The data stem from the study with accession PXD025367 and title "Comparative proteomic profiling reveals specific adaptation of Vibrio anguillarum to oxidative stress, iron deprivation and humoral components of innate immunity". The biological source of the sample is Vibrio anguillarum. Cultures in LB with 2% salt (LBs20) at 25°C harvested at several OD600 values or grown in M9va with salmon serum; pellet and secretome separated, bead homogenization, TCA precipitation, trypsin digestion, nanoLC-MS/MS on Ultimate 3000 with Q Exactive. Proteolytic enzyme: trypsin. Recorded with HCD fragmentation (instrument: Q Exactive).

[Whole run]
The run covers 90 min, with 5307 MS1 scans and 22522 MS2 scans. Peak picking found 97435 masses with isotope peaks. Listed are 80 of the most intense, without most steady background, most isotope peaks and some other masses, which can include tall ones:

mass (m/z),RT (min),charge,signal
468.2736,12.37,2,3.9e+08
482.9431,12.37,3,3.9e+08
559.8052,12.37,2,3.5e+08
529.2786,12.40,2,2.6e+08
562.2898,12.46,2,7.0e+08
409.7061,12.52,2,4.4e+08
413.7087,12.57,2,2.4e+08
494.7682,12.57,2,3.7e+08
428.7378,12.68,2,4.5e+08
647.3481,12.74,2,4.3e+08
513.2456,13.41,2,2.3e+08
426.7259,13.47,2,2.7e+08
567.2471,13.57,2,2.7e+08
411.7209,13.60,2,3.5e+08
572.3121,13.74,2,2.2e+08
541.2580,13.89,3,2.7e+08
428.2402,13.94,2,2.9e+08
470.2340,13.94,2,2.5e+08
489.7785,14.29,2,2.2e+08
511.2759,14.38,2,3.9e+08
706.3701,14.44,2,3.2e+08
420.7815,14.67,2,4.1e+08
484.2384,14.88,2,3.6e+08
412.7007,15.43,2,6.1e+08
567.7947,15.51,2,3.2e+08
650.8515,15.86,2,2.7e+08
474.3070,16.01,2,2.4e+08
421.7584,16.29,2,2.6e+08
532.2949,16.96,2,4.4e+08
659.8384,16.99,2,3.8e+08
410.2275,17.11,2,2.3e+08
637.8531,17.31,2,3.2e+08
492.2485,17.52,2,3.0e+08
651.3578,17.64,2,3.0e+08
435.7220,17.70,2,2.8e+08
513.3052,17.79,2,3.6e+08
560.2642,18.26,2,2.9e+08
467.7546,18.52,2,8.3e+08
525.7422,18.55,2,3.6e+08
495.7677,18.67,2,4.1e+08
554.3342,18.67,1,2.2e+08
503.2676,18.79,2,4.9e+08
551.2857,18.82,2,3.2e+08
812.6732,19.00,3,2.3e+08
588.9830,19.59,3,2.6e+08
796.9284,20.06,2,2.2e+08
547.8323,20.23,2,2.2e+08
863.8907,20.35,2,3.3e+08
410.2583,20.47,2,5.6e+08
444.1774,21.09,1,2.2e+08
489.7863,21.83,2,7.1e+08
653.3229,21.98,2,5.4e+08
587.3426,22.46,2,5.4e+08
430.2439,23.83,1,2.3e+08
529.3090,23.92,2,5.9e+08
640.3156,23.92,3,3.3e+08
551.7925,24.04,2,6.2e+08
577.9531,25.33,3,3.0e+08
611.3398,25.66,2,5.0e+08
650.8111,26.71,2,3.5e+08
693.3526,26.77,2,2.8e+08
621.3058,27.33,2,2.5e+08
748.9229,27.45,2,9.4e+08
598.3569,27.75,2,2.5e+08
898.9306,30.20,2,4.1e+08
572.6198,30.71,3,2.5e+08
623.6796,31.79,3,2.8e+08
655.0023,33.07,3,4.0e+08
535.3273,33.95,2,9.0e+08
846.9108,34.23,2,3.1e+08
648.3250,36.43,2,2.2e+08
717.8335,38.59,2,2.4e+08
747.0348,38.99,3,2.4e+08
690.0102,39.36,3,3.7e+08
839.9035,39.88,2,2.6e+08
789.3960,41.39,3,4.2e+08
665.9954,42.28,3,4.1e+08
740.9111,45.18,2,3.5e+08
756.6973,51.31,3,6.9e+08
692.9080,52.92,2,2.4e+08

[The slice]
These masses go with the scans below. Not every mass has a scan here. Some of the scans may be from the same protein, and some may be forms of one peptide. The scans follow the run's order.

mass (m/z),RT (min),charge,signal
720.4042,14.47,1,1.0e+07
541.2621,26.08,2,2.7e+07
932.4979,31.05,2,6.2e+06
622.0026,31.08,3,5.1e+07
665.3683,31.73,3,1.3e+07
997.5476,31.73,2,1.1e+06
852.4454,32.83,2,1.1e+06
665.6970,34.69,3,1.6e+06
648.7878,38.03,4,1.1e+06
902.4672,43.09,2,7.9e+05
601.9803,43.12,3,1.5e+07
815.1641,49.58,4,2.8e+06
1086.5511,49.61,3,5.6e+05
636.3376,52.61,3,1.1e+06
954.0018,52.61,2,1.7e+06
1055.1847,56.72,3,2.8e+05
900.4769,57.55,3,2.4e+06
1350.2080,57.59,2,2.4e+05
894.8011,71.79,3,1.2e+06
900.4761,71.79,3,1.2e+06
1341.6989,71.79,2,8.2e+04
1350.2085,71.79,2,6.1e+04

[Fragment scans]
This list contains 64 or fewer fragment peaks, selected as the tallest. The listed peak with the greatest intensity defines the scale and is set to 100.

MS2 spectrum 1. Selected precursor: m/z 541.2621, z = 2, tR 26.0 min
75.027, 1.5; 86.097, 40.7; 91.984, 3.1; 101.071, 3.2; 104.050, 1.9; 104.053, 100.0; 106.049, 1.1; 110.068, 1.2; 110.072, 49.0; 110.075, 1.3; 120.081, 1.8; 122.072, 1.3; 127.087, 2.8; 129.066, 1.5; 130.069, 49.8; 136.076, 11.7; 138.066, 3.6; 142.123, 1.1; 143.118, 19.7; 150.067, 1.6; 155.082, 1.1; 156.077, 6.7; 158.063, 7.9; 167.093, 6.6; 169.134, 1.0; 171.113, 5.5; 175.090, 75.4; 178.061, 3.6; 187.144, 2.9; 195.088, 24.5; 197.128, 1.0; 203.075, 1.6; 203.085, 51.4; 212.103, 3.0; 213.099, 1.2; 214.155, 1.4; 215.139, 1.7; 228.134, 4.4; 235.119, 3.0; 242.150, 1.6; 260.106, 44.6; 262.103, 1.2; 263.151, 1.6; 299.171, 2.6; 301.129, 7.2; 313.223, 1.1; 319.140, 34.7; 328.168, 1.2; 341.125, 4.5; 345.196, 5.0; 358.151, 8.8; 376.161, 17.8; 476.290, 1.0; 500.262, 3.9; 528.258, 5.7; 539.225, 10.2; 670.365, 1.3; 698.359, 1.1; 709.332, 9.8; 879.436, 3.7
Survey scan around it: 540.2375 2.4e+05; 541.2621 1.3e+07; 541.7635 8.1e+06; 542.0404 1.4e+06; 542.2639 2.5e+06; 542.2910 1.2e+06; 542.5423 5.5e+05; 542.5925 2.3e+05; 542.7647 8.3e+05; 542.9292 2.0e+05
Annotation: nothing assigned
Interpretation: no confident match

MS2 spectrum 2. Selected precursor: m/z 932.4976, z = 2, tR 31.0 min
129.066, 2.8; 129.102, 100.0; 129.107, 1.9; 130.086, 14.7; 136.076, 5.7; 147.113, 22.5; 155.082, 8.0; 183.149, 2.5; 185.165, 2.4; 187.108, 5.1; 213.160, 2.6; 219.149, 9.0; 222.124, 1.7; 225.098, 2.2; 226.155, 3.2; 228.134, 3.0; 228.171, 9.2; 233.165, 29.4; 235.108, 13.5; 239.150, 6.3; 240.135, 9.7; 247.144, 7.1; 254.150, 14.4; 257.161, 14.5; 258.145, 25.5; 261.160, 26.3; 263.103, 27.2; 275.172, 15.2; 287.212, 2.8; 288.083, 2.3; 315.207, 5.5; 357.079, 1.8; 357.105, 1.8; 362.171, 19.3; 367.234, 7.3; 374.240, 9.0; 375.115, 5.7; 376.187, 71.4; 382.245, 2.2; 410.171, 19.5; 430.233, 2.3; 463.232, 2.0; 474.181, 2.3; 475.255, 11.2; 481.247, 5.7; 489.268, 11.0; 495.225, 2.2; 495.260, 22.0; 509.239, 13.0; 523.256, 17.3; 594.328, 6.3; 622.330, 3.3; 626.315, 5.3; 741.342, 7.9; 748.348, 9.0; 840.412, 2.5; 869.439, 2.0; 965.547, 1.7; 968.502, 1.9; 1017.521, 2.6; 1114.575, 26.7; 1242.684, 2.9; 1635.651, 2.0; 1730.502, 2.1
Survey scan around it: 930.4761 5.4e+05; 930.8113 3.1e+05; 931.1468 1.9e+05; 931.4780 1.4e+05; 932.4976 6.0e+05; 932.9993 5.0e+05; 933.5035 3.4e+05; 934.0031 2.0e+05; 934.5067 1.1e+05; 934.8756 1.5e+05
Annotation: 129.102 -> y1-H2O | 130.086 -> y1-NH3 | 147.113 -> y1 | 155.082 -> internal PG | 185.165 -> internal VI-CO | 213.160 -> internal VI | 219.149 -> internal FV-CO | 226.155 -> internal KP | 228.134 -> internal VQ | 228.171 -> internal VK | 233.165 -> a2 | 235.108 -> internal FD-CO | 247.144 -> internal FV | 254.150 -> internal PGV | 257.161 -> y2-H2O | 258.145 -> y2-NH3 | 261.160 -> b2 | 263.103 -> internal FD | 275.172 -> y2 | 288.083 -> internal GDD | 362.171 -> internal DFV | 367.234 -> internal PGVI | 374.240 -> y3 | 375.115 -> internal SGDD | 376.187 -> b3 | 382.245 -> internal VKPG | 410.171 -> internal FDF | 489.268 -> y4 | 495.260 -> a4 | 509.239 -> internal FDFV | 523.256 -> b4 | 594.328 -> a5 | 622.330 -> b5 | 748.348 -> y7 | 1017.521 -> y10 | 1114.575 -> y11
Interpretation: IFDFVKPGVISGDDVQK (confident)

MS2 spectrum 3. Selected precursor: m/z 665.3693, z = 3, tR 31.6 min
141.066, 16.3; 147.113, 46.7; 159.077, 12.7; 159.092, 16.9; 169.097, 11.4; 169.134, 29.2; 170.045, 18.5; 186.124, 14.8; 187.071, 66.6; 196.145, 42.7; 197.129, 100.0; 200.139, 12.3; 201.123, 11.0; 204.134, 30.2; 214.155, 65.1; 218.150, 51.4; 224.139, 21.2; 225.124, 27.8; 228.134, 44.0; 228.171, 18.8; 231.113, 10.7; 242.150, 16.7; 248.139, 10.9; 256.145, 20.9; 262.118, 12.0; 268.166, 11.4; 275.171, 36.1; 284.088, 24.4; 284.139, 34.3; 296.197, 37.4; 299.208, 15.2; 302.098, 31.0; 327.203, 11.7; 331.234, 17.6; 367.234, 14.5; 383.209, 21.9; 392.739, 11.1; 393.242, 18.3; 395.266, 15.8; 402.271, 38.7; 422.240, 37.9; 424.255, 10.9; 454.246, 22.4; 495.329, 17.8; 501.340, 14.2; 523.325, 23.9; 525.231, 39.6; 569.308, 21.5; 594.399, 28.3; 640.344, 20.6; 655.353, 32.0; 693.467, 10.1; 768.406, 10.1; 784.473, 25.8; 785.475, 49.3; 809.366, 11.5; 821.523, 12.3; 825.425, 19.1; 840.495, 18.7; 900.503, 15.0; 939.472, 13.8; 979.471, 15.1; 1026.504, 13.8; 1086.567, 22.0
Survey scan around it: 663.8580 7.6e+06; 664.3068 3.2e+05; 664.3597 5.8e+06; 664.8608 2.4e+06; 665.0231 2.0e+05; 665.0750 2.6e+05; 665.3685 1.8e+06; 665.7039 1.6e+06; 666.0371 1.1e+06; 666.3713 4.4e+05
Annotation: 147.113 -> y1 | 186.124 -> y2-H2O | 204.134 -> y2 | 228.171 -> b2 | 268.166 -> internal APV | 275.171 -> y3 | 296.197 -> internal PVV | 299.208 -> b3 | 327.203 -> internal VVQ | 367.234 -> internal APVV | 395.266 -> internal PVVV | 422.240 -> y4 | 495.329 -> b5 | 523.325 -> internal PVVVQ | 569.308 -> y5 | 594.399 -> b6 | 640.344 -> y6 | 693.467 -> b7 | 768.406 -> y8 | 821.523 -> b8 | 825.425 -> y9 | 939.472 -> y10 | 1026.504 -> y11
Interpretation: VKAPVVVQFSNGGAAFFAGK (confident)

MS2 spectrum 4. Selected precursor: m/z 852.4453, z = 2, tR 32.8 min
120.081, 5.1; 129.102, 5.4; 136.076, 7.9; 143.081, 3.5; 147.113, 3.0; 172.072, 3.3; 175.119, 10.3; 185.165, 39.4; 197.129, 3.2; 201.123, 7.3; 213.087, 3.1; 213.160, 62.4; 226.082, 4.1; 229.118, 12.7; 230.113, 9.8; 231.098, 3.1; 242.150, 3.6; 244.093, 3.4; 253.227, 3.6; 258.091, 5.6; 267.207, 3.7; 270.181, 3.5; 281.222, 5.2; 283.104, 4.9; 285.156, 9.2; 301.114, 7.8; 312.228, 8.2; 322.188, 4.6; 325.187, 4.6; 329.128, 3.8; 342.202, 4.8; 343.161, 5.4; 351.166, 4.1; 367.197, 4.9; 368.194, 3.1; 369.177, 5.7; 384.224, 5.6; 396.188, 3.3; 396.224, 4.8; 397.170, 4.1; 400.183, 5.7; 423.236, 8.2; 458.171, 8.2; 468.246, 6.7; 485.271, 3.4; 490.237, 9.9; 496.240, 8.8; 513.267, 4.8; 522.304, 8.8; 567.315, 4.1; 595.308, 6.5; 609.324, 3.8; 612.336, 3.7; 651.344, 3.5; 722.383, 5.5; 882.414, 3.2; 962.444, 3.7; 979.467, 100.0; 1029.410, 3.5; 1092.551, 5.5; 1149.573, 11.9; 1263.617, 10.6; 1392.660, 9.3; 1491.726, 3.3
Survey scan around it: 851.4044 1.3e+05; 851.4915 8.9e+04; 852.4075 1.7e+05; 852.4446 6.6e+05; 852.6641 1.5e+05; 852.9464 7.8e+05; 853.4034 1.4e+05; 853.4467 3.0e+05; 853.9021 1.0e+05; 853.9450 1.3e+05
Annotation: 120.081 -> immonium F | 172.072 -> internal NG | 175.119 -> y1 | 185.165 -> a2 | 201.123 -> internal VT | 213.160 -> b2 | 226.082 -> internal EN-H2O | 229.118 -> internal VE | 244.093 -> internal EN | 258.091 -> internal PC(+57.02) | 283.104 -> internal ENG-H2O | 285.156 -> internal NGL | 301.114 -> internal ENG | 312.228 -> b3 | 322.188 -> y2 | 329.128 -> internal PC(+57.02)A | 342.202 -> internal LVE | 343.161 -> internal VEN | 400.183 -> internal VENG | 423.236 -> y3 | 458.171 -> internal PC(+57.02)AE | 490.237 -> y8 2+ | 522.304 -> y4 | 595.308 -> b6-NH3 | 612.336 -> b6 | 651.344 -> y5 | 722.383 -> y6 | 882.414 -> y7 | 962.444 -> y8-NH3 | 979.467 -> y8 | 1092.551 -> y9 | 1149.573 -> y10 | 1263.617 -> y11 | 1392.660 -> y12 | 1491.726 -> y13
Interpretation: VLVENGLPC(+57.02)AEVTFR (confident)

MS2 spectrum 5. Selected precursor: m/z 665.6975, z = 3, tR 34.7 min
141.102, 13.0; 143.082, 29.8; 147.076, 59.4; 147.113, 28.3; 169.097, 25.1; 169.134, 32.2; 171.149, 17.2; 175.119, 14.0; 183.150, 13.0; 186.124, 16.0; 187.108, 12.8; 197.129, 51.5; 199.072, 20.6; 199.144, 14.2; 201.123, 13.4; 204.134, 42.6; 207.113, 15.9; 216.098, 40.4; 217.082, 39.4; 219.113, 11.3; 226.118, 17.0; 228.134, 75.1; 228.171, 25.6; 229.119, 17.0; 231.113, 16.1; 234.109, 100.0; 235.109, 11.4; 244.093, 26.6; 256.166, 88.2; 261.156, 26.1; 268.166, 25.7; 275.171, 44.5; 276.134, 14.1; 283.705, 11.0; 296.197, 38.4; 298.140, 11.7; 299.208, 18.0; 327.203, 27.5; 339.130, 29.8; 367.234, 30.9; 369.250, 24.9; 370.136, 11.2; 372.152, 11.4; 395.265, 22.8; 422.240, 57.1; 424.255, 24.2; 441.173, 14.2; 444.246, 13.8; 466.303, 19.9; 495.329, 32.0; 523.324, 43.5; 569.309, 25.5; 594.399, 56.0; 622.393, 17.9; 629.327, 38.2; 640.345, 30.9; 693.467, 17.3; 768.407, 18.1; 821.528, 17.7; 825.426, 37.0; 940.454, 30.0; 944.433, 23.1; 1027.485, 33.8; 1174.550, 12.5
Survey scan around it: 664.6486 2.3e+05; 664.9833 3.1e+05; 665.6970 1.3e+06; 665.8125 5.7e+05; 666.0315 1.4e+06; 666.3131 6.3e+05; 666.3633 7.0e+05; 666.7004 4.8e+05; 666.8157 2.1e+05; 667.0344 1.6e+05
Compared with scan 3, this peptide measures about 0.98 Da heavier. Recurring here: that scan's y1, y2, y3, y4, y5, y6, y8 and y9. Shifted by that mass: scan 3's y10 to 940.454, y11 to 1027.485.
Annotation: 141.102 -> b3-H2O 2+ | 147.113 -> y1 | 186.124 -> y2-H2O | 187.108 -> y2-NH3 | 204.134 -> y2 | 228.171 -> b2 | 268.166 -> internal APV | 275.171 -> y3 | 276.134 -> internal FAG | 296.197 -> internal PVV | 299.208 -> b3 | 327.203 -> internal VVQ | 367.234 -> internal APVV | 395.265 -> internal PVVV | 422.240 -> y4 | 495.329 -> b5 | 523.324 -> internal PVVVQ | 569.309 -> y5 | 594.399 -> b6 | 640.345 -> y6 | 693.467 -> b7 | 768.407 -> y8 | 821.528 -> b8 | 825.426 -> y9 | 940.454 -> y10 | 1027.485 -> y11 | 1174.550 -> y12
Interpretation: VKAPVVVQFSN(+0.98)GGAAFFAGK (confident)

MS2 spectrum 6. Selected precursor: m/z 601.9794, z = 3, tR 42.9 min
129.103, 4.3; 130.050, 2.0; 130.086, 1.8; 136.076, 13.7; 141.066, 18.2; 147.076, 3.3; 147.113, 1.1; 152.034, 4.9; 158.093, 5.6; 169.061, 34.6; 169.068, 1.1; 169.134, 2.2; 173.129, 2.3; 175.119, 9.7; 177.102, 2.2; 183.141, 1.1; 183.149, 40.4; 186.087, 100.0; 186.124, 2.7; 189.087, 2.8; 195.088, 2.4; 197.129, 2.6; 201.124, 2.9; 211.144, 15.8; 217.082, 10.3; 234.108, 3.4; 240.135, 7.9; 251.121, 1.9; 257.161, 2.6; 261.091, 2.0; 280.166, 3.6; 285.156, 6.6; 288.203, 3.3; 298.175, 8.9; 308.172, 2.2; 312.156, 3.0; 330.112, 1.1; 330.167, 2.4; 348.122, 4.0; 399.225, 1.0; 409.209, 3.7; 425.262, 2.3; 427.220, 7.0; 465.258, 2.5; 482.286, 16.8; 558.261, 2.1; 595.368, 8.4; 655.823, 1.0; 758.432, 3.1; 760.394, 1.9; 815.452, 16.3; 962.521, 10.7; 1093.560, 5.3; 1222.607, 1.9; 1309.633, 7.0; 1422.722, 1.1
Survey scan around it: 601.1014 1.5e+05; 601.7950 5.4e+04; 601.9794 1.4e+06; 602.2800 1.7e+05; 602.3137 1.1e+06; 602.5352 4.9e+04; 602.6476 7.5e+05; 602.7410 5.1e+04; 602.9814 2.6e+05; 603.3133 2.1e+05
Annotation: 136.076 -> immonium Y | 158.093 -> a2 | 169.061 -> b2-NH3 | 169.134 -> internal VP-CO | 173.129 -> internal LS-CO | 175.119 -> y1 | 183.149 -> internal PL-CO | 186.087 -> b2 | 189.087 -> internal SE-CO | 195.088 -> internal GH | 197.129 -> internal VP | 201.124 -> internal LS | 211.144 -> internal PL | 217.082 -> internal SE | 257.161 -> a3 | 261.091 -> internal EM | 280.166 -> internal PLS-H2O | 285.156 -> b3 | 288.203 -> y2 | 298.175 -> internal PLS | 308.172 -> internal IGH | 312.156 -> internal LSE-H2O | 330.112 -> internal SEM-H2O | 330.167 -> internal LSE | 348.122 -> internal SEM | 425.262 -> y3 | 427.220 -> internal PLSE | 465.258 -> y4-NH3 | 482.286 -> y4 | 558.261 -> internal PLSEM | 595.368 -> y5 | 758.432 -> y6 | 760.394 -> y13 2+ | 815.452 -> y7 | 962.521 -> y8 | 1093.560 -> y9 | 1222.607 -> y10 | 1309.633 -> y11 | 1422.722 -> y12
Interpretation: ANVPLSEMFGYIGHLR (confident)

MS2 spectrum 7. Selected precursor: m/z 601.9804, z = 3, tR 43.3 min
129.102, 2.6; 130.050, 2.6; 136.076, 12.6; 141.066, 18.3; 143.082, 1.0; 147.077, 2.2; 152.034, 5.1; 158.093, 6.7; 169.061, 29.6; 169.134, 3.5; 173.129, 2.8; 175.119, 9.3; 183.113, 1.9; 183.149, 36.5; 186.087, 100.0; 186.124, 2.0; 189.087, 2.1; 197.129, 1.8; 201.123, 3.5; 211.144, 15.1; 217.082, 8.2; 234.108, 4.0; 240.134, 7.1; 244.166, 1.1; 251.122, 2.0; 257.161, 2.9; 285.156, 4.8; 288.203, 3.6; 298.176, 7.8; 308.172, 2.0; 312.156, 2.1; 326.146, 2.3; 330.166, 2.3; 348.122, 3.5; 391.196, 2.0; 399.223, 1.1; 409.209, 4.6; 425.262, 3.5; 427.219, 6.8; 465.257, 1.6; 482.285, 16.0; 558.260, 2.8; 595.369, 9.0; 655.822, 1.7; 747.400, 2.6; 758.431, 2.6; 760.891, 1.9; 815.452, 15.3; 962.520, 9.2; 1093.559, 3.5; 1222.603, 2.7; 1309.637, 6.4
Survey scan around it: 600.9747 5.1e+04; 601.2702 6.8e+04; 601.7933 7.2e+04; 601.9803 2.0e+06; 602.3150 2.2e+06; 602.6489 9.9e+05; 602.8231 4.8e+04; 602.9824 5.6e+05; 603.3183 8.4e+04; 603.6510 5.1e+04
Same precursor as scan 6 and at about the same time. Recurring here: that scan's y4, y5, y6, y7, y8, y9, y10 and y11.
Annotation: 136.076 -> immonium Y | 158.093 -> a2 | 169.061 -> b2-NH3 | 169.134 -> internal VP-CO | 173.129 -> internal LS-CO | 175.119 -> y1 | 183.113 -> internal LS-H2O | 183.149 -> internal PL-CO | 186.087 -> b2 | 189.087 -> internal SE-CO | 197.129 -> internal VP | 201.123 -> internal LS | 211.144 -> internal PL | 217.082 -> internal SE | 257.161 -> a3 | 285.156 -> b3 | 288.203 -> y2 | 298.176 -> internal PLS | 308.172 -> internal IGH | 312.156 -> internal LSE-H2O | 330.166 -> internal LSE | 348.122 -> internal SEM | 391.196 -> internal GYIG | 425.262 -> y3 | 427.219 -> internal PLSE | 465.257 -> y4-NH3 | 482.285 -> y4 | 558.260 -> internal PLSEM | 595.369 -> y5 | 758.431 -> y6 | 815.452 -> y7 | 962.520 -> y8 | 1093.559 -> y9 | 1222.603 -> y10 | 1309.637 -> y11
Interpretation: ANVPLSEMFGYIGHLR (confident)

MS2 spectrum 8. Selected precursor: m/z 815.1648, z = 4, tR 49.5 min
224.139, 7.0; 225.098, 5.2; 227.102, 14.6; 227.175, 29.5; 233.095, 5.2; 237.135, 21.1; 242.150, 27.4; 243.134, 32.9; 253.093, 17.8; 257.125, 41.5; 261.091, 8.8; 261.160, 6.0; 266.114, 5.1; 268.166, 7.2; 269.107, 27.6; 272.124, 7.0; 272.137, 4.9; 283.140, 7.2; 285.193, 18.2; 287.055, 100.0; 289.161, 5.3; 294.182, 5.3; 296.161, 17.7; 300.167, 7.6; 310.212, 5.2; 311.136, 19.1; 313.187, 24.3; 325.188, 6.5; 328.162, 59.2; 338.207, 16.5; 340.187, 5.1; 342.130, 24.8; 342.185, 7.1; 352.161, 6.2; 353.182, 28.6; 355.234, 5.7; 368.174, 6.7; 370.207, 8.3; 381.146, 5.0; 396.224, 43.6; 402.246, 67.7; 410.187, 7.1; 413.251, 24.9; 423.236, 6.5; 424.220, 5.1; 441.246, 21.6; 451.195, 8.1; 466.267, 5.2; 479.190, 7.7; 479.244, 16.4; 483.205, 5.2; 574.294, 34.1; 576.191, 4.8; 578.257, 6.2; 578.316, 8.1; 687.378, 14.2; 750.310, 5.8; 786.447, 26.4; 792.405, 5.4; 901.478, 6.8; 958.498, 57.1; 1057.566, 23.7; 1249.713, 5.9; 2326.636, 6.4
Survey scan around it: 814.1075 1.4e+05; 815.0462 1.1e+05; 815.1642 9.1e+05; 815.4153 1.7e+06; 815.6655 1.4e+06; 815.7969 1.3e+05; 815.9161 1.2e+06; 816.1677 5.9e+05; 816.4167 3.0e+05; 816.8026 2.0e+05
Annotation: 257.125 -> internal GAQ | 272.124 -> internal VGD | 272.137 -> y2-NH3 | 289.161 -> y2 | 300.167 -> a4 | 311.136 -> b4-NH3 | 313.187 -> internal AQL | 328.162 -> b4 | 340.187 -> internal LEP | 342.130 -> internal PED | 342.185 -> internal PIM | 352.161 -> internal HVD | 355.234 -> internal QLL | 368.174 -> internal MHV | 370.207 -> internal GAQL | 402.246 -> y3 | 413.251 -> a5 | 423.236 -> b5-H2O | 424.220 -> b5-NH3 | 441.246 -> b5 | 479.190 -> internal PEDH | 479.244 -> internal PIMH | 483.205 -> internal MHVD | 574.294 -> y5 | 578.257 -> internal PEDHV | 578.316 -> internal PIMHV | 687.378 -> y6 | 786.447 -> y7 | 901.478 -> y8 | 958.498 -> y9 | 1057.566 -> y10
Interpretation: AGAQLLEPIMHVDVFTPEDHVGDVIGDLNR (probable)

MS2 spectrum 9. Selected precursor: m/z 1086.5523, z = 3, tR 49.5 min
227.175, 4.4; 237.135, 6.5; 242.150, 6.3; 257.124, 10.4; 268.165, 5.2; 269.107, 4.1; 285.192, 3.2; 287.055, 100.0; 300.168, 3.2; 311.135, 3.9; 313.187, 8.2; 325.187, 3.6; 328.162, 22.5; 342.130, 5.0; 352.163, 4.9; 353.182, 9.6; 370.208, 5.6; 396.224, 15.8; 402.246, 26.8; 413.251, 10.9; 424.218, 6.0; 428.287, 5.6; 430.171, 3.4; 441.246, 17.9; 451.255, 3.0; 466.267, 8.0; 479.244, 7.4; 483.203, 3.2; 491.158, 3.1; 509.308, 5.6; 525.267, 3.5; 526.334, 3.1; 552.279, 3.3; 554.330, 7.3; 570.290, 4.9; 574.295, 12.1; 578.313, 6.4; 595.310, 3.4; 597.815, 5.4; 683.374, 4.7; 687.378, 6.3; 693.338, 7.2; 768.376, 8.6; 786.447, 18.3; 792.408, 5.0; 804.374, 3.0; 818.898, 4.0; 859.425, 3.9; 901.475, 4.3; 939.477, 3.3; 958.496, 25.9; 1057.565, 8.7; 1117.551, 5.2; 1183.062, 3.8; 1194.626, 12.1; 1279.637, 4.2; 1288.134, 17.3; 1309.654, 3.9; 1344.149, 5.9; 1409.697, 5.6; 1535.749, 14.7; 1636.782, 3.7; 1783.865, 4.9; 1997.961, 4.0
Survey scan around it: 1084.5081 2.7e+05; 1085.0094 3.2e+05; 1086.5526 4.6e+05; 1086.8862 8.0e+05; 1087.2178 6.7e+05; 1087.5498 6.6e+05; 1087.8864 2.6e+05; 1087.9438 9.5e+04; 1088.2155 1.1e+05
Same neutral mass as scan 8, in a different charge state and at about the same time. Recurring here: scan 8's b5, y3, y5, y6, y7, y8, y9 and y10.
Annotation: 227.175 -> internal LL | 237.135 -> internal HV | 242.150 -> internal QL | 257.124 -> internal GAQ | 269.107 -> internal MH | 300.168 -> a4 | 311.135 -> b4-NH3 | 313.187 -> internal AQL | 328.162 -> b4 | 342.130 -> internal PED | 352.163 -> internal HVD | 370.208 -> internal GAQL | 402.246 -> y3 | 413.251 -> a5 | 424.218 -> b5-NH3 | 441.246 -> b5 | 479.244 -> internal PIMH | 483.203 -> internal MHVD | 526.334 -> a6 | 554.330 -> b6 | 574.295 -> y5 | 578.313 -> internal PIMHV | 597.815 -> y11 2+ | 683.374 -> b7 | 687.378 -> y6 | 693.338 -> internal PIMHVD | 768.376 -> y14 2+ | 786.447 -> y7 | 818.898 -> y15 2+ | 901.475 -> y8 | 958.496 -> y9 | 1057.565 -> y10 | 1117.551 -> y20 2+ | 1183.062 -> y21 2+ | 1194.626 -> y11 | 1288.134 -> y23 2+ | 1309.654 -> y12 | 1344.149 -> y24-NH3 2+ | 1535.749 -> y14 | 1636.782 -> y15 | 1783.865 -> y16 | 1997.961 -> y18
Interpretation: AGAQLLEPIMHVDVFTPEDHVGDVIGDLNR (confident)

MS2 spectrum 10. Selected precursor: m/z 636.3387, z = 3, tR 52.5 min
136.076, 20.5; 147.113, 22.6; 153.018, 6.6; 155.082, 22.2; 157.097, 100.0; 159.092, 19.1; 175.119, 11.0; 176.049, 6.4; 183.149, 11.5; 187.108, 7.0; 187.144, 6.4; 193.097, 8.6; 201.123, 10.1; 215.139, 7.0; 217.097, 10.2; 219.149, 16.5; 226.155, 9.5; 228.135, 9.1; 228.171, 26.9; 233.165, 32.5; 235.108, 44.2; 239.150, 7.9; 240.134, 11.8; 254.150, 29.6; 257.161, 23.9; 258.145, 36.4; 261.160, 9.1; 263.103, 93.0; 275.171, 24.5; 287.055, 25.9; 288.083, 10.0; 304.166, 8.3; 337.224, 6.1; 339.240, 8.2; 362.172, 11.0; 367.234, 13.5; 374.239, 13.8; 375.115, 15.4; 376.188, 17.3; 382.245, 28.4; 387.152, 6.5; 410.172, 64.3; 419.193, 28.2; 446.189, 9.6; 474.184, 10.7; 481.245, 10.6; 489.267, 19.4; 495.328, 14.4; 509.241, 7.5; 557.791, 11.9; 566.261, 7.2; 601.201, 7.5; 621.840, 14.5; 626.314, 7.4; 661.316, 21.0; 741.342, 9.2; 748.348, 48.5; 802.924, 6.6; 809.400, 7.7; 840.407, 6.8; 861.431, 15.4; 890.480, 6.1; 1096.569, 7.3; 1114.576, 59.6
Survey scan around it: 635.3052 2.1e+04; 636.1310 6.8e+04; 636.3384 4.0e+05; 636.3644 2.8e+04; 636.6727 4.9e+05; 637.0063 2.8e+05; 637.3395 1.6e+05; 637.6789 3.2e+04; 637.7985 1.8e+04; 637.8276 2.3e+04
Compared with scan 2, the neutral mass is about 43.01 Da heavier. Shared peaks include that scan's y1, y2, y3, y4, y7 and y11. Moved by the same mass: that scan's b2 to 304.166, b3 to 419.193, b4 to 566.261.
Annotation: 147.113 -> y1 | 157.097 -> b1 | 254.150 -> internal PGV | 257.161 -> y2-H2O | 258.145 -> y2-NH3 | 275.171 -> y2 | 288.083 -> internal GDD | 304.166 -> b2 | 362.172 -> internal DFV | 367.234 -> internal PGVI | 374.239 -> y3 | 375.115 -> internal SGDD | 382.245 -> internal VKPG | 387.152 -> internal GDDV | 410.172 -> internal FDF | 419.193 -> b3 | 489.267 -> y4 | 509.241 -> internal FDFV | 557.791 -> y11 2+ | 566.261 -> b4 | 621.840 -> y12 2+ | 661.316 -> y6 | 748.348 -> y7 | 861.431 -> y8 | 890.480 -> b7 | 1096.569 -> y11-H2O | 1114.576 -> y11
Interpretation: (+43.01)-IFDFVKPGVISGDDVQK (probable)

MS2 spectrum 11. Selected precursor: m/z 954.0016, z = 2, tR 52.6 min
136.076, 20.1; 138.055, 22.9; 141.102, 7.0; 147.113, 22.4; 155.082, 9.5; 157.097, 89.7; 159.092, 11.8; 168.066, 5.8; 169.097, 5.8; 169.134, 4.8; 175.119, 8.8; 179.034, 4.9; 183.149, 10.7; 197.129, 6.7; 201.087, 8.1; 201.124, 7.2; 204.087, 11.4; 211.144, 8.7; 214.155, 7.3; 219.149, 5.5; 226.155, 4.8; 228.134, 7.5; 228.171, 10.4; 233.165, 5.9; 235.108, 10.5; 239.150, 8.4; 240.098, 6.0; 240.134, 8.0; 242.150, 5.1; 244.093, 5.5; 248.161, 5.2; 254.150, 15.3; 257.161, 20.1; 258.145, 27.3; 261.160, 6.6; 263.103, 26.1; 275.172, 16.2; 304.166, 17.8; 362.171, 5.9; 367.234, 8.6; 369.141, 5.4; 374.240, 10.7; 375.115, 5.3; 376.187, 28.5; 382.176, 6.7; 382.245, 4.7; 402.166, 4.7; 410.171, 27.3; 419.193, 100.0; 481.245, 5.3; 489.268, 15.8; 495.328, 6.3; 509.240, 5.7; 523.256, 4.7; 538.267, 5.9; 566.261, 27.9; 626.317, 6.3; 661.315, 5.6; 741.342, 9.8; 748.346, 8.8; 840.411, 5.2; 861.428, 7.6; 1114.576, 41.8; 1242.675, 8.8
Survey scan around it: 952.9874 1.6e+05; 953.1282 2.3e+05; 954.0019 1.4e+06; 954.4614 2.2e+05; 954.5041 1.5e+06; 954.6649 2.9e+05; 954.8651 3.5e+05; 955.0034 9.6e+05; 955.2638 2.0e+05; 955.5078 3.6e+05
Same neutral mass as scan 10, in a different charge state and at about the same time. Shared peaks include that scan's y1, y2, y3, y4, y6, y7, y8 and y11.
Annotation: 147.113 -> y1 | 155.082 -> internal PG | 157.097 -> b1 | 201.124 -> internal IS | 226.155 -> internal KP | 228.134 -> internal VQ | 228.171 -> internal VK | 235.108 -> internal FD-CO | 254.150 -> internal PGV | 257.161 -> y2-H2O | 258.145 -> y2-NH3 | 263.103 -> internal FD | 275.172 -> y2 | 304.166 -> b2 | 362.171 -> internal DFV | 367.234 -> internal PGVI | 374.240 -> y3 | 375.115 -> internal SGDD | 382.245 -> internal VKPG | 410.171 -> internal FDF | 419.193 -> b3 | 489.268 -> y4 | 509.240 -> internal FDFV | 538.267 -> a4 | 566.261 -> b4 | 661.315 -> y6 | 748.346 -> y7 | 861.428 -> y8 | 1114.576 -> y11 | 1242.675 -> y12
Interpretation: (+43.01)-IFDFVKPGVISGDDVQK (probable)

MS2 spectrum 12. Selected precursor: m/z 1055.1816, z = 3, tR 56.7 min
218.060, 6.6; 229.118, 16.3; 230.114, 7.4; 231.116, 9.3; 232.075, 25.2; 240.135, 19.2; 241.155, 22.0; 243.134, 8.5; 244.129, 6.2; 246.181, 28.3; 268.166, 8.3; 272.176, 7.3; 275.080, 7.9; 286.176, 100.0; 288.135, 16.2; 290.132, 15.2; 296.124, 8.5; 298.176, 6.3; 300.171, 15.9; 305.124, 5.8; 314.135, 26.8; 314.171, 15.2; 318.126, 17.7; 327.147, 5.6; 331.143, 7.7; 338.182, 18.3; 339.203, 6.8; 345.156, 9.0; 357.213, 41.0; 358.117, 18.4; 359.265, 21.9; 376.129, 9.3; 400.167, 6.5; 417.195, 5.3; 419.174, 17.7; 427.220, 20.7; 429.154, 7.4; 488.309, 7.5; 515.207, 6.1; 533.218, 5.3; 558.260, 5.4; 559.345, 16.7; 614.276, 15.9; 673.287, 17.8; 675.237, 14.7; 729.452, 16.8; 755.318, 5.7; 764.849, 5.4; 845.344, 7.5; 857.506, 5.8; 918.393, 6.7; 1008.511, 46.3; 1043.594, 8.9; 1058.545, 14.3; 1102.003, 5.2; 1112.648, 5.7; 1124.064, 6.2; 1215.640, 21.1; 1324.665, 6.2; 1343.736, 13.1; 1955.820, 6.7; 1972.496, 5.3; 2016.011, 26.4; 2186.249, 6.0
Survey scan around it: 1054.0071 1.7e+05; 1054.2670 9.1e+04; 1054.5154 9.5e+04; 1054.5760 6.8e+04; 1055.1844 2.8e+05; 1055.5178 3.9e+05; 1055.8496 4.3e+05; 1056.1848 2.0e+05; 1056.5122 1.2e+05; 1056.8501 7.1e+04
Annotation: 218.060 -> internal C(+57.02)G | 229.118 -> internal DL | 231.116 -> internal MV | 232.075 -> internal AC(+57.02) | 243.134 -> internal EL | 244.129 -> internal DK | 246.181 -> y2 | 268.166 -> b3-H2O | 275.080 -> internal C(+57.02)GG | 286.176 -> b3 | 288.135 -> internal TW | 290.132 -> internal WM-CO | 296.124 -> internal PTD-H2O | 298.176 -> internal VPT | 314.135 -> internal PTD | 314.171 -> internal IAE | 318.126 -> internal WM | 327.147 -> internal GTW-H2O | 331.143 -> internal VAC(+57.02) | 339.203 -> b4-H2O | 345.156 -> internal GTW | 357.213 -> b4 | 359.265 -> y3 | 376.129 -> internal C(+57.02)GGT | 417.195 -> internal WMV | 419.174 -> internal TWM | 427.220 -> internal PTDL | 488.309 -> y4 | 558.260 -> internal PTDLM | 559.345 -> y5 | 673.287 -> internal PTDLMD | 729.452 -> y7 | 857.506 -> y8 | 1008.511 -> y18 2+ | 1043.594 -> y9 | 1215.640 -> y11 | 1343.736 -> y12 | 2016.011 -> y18
Interpretation: SVVAC(+57.02)GGTWMVPTDLMDKGDWQGIAELVK (probable)

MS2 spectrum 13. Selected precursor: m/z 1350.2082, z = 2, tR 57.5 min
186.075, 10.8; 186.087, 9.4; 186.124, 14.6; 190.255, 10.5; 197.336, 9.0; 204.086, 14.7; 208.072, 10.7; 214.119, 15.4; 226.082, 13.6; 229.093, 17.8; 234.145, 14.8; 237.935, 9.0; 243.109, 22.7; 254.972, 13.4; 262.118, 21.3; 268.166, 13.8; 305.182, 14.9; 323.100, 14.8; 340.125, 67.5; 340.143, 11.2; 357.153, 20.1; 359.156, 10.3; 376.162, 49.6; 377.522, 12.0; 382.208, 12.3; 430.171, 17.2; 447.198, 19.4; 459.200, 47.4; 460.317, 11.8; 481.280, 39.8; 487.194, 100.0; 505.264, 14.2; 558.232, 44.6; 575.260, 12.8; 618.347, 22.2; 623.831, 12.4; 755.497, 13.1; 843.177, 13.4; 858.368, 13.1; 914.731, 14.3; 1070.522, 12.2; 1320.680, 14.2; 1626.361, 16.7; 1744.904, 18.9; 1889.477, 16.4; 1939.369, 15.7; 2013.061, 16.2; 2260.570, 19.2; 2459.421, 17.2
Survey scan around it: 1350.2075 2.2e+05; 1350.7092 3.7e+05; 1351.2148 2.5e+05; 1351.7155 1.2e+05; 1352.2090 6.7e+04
Annotation: 226.082 -> b2-NH3 | 234.145 -> y2 | 243.109 -> b2 | 268.166 -> internal PAV | 305.182 -> y3 | 340.125 -> b3-NH3 | 357.153 -> b3 | 359.156 -> internal EAAS | 376.162 -> internal NNF | 382.208 -> internal PAVN | 447.198 -> internal NNFA | 481.280 -> internal PAVNV | 487.194 -> b4-NH3 | 505.264 -> y5 | 558.232 -> b5-NH3 | 575.260 -> b5 | 618.347 -> y6 | 1744.904 -> y17
Interpretation: QNNFALPAVNVVNTDSINAVLEAASK (probable)

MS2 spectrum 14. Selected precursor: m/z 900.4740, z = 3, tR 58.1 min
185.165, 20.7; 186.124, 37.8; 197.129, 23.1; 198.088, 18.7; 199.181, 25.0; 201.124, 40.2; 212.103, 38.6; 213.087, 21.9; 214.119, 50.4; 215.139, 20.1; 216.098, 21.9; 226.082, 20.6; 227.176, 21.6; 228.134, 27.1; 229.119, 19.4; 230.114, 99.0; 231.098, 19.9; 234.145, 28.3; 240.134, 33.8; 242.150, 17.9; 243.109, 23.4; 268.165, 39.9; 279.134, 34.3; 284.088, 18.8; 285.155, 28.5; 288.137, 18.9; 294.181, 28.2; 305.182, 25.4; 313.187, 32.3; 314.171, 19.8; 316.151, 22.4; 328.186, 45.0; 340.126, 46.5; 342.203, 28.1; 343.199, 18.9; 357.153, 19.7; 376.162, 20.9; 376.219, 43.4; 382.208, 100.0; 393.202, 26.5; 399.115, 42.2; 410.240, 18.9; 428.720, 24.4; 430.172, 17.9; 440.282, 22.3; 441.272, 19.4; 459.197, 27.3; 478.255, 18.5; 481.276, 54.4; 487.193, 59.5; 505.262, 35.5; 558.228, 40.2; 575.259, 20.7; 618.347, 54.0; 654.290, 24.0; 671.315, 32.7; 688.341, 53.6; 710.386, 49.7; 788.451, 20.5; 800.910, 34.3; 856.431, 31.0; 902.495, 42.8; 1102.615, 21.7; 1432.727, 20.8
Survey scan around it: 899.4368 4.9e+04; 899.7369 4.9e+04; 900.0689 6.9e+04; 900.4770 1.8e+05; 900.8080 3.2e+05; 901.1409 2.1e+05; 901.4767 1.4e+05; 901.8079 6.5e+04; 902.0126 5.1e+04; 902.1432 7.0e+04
The same neutral mass as scan 13, in a different charge state. Shared peaks include that scan's b2, b3, b5, y2, y3, y5 and y6.
Annotation: 212.103 -> internal AAS-H2O | 226.082 -> b2-NH3 | 230.114 -> internal AAS | 234.145 -> y2 | 243.109 -> b2 | 268.165 -> internal PAV | 285.155 -> internal AVN | 305.182 -> y3 | 313.187 -> internal VNV | 314.171 -> internal LEA | 316.151 -> internal DSI | 340.126 -> b3-NH3 | 342.203 -> internal VLE | 357.153 -> b3 | 376.162 -> internal NNF | 376.219 -> y4 | 382.208 -> internal PAVN | 481.276 -> internal PAVNV | 487.193 -> b4-NH3 | 505.262 -> y5 | 558.228 -> b5-NH3 | 575.259 -> b5 | 618.347 -> y6 | 671.315 -> b6-NH3 | 688.341 -> b6 | 788.451 -> y8 | 856.431 -> b8 | 902.495 -> y9 | 1102.615 -> y11 | 1432.727 -> y14
Interpretation: QNNFALPAVNVVNTDSINAVLEAASK (confident)

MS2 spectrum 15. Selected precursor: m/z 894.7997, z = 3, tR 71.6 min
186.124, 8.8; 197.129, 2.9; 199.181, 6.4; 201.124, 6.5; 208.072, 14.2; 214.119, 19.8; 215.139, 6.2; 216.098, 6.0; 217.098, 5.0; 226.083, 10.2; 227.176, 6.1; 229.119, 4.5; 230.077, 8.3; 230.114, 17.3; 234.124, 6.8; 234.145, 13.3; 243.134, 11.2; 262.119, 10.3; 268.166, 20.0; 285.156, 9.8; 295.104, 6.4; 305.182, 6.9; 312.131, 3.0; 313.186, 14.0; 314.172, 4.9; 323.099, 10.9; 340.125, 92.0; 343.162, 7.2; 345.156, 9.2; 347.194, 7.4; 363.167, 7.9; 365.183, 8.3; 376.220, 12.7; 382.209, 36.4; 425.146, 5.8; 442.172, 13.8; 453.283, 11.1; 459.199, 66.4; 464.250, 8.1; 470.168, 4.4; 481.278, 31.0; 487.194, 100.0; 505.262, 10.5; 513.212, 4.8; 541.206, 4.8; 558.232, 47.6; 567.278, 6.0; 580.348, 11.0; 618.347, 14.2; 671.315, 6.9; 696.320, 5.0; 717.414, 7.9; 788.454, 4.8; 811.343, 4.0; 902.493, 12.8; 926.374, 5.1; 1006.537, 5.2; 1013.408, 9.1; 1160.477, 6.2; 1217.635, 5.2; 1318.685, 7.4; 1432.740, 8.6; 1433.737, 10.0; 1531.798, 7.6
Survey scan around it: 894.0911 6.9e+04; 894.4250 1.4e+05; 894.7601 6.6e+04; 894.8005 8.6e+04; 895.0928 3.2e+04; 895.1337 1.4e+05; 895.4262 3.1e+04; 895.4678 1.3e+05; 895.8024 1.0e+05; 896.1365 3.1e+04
Against scan 14, this peptide measures about 17.02 Da lighter. Shared peaks include that scan's y2, y3, y4, y5, y6, y8, y9 and y14. Moved by the same mass: that scan's b2 to 226.083, b3 to 340.125, b5 to 558.232, b6 to 671.315.
Annotation: 186.124 -> internal VN-CO | 201.124 -> internal SI | 208.072 -> b2-H2O | 214.119 -> internal VN | 215.139 -> internal LE-CO | 216.098 -> internal NT | 226.083 -> b2 | 230.114 -> internal AAS | 234.145 -> y2 | 243.134 -> internal LE | 268.166 -> internal PAV | 285.156 -> internal AVN | 305.182 -> y3 | 312.131 -> a3 | 313.186 -> internal VNV | 314.172 -> internal LEA | 323.099 -> b3-NH3 | 340.125 -> b3 | 376.220 -> y4 | 382.209 -> internal PAVN | 459.199 -> a4 | 470.168 -> b4-NH3 | 481.278 -> internal PAVNV | 487.194 -> b4 | 505.262 -> y5 | 541.206 -> b5-NH3 | 558.232 -> b5 | 580.348 -> internal PAVNVV | 618.347 -> y6 | 671.315 -> b6 | 717.414 -> y7 | 788.454 -> y8 | 902.493 -> y9 | 1006.537 -> y20 2+ | 1217.635 -> y12 | 1318.685 -> y13 | 1432.740 -> y14 | 1433.737 -> y14 13C | 1531.798 -> y15
Interpretation: (-17.03)-QNNFALPAVNVVNTDSINAVLEAASK (confident)
Likely co-fragmented peptide: FNTVFGEWILIEAFSDDEGYAEK (3+, m/z 894.09): 262.119 -> b2 | 347.194 -> y3 | 363.167 -> b3 | 567.278 -> y5 | 696.320 -> y6 | 811.343 -> y7 | 926.374 -> y8 | 1013.408 -> y9 | 1160.477 -> y10

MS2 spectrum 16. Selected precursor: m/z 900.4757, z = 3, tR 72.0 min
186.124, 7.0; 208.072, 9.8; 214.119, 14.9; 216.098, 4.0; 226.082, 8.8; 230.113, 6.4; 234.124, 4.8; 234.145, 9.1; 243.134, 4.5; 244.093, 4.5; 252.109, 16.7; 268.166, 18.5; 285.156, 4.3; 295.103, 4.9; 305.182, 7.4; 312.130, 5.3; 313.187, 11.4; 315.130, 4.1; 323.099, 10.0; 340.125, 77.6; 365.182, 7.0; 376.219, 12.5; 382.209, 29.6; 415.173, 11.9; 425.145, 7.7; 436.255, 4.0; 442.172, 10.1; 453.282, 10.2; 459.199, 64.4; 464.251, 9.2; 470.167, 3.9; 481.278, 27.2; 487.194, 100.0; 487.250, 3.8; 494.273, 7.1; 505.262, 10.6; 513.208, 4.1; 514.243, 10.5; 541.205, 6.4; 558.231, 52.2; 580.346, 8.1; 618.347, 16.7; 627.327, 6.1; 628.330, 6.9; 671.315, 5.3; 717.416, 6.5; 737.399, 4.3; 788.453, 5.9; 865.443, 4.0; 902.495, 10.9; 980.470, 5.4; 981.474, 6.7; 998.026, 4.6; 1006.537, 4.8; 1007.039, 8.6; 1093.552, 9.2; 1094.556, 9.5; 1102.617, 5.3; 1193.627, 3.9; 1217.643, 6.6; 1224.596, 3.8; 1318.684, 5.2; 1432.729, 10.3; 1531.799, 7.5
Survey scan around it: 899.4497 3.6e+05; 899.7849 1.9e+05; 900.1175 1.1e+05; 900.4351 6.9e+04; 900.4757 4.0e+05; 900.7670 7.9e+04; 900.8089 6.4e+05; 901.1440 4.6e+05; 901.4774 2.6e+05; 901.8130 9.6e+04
Same neutral mass as scan 13, in a different charge state, but 14 min later. Recurring here: scan 13's y2, y3, y5 and y6.
Annotation: 186.124 -> internal VN-CO | 214.119 -> internal VN | 216.098 -> internal NT | 226.082 -> b2-NH3 | 230.113 -> internal AAS | 234.145 -> y2 | 243.134 -> internal LE | 268.166 -> internal PAV | 285.156 -> internal AVN | 305.182 -> y3 | 313.187 -> internal VNV | 340.125 -> b3-NH3 | 376.219 -> y4 | 382.209 -> internal PAVN | 481.278 -> internal PAVNV | 487.194 -> b4-NH3 | 487.250 -> y5-H2O | 505.262 -> y5 | 558.231 -> b5-NH3 | 580.346 -> internal PAVNVV | 618.347 -> y6 | 671.315 -> b6-NH3 | 717.416 -> y7 | 788.453 -> y8 | 902.495 -> y9 | 998.026 -> y20-NH3 2+ | 1006.537 -> y20 2+ | 1007.039 -> y20 2+ 13C | 1102.617 -> y11 | 1217.643 -> y12 | 1318.684 -> y13 | 1432.729 -> y14 | 1531.799 -> y15
Interpretation: QNNFALPAVNVVNTDSINAVLEAASK (confident)

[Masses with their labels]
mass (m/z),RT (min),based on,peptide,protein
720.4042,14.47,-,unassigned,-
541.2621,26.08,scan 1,unassigned,-
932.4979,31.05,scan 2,IFDFVKPGVISGDDVQK,fbaA
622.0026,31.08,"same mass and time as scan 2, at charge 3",IFDFVKPGVISGDDVQK,fbaA
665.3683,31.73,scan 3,VKAPVVVQFSNGGAAFFAGK,fbaA
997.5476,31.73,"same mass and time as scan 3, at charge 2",VKAPVVVQFSNGGAAFFAGK,fbaA
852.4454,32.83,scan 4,VLVENGLPC(+57.02)AEVTFR,eda
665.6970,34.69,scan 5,VKAPVVVQFSN(+0.98)GGAAFFAGK,fbaA
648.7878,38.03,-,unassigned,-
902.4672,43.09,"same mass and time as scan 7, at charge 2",ANVPLSEMFGYIGHLR,fusA
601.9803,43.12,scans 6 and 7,ANVPLSEMFGYIGHLR,fusA
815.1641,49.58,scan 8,AGAQLLEPIMHVDVFTPEDHVGDVIGDLNR,fusA
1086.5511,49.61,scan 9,AGAQLLEPIMHVDVFTPEDHVGDVIGDLNR,fusA
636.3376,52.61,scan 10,(+43.01)-IFDFVKPGVISGDDVQK,fbaA
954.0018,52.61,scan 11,(+43.01)-IFDFVKPGVISGDDVQK,fbaA
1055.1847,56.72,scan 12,SVVAC(+57.02)GGTWMVPTDLMDKGDWQGIAELVK,eda
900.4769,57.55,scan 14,QNNFALPAVNVVNTDSINAVLEAASK,fbaA
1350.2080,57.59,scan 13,QNNFALPAVNVVNTDSINAVLEAASK,fbaA
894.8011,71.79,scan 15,(-17.03)-QNNFALPAVNVVNTDSINAVLEAASK,fbaA
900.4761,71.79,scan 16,QNNFALPAVNVVNTDSINAVLEAASK,fbaA
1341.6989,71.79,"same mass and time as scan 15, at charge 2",(-17.03)-QNNFALPAVNVVNTDSINAVLEAASK,fbaA
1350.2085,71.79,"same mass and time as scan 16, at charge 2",QNNFALPAVNVVNTDSINAVLEAASK,fbaA

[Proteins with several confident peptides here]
- Scans 2, 3, 5, 10, 11, 13, 14, 15 and 16: 3 peptides of Fructose-bisphosphate aldolase (fbaA, A0A191W1B9). These scans cover residues 4-20 and 27-72 of its 358 residues.
- Scans 4 and 12: 2 peptides of 2-dehydro-3-deoxy-phosphogluconate aldolase (eda, A0A290PY21). These scans cover residues 31-45 and 172-200 of its 202 residues.
- Scans 6, 7, 8 and 9: 2 peptides of Elongation factor G (fusA, A0A191W5W9). These scans cover residues 594-623 and 642-657 of its 697 residues.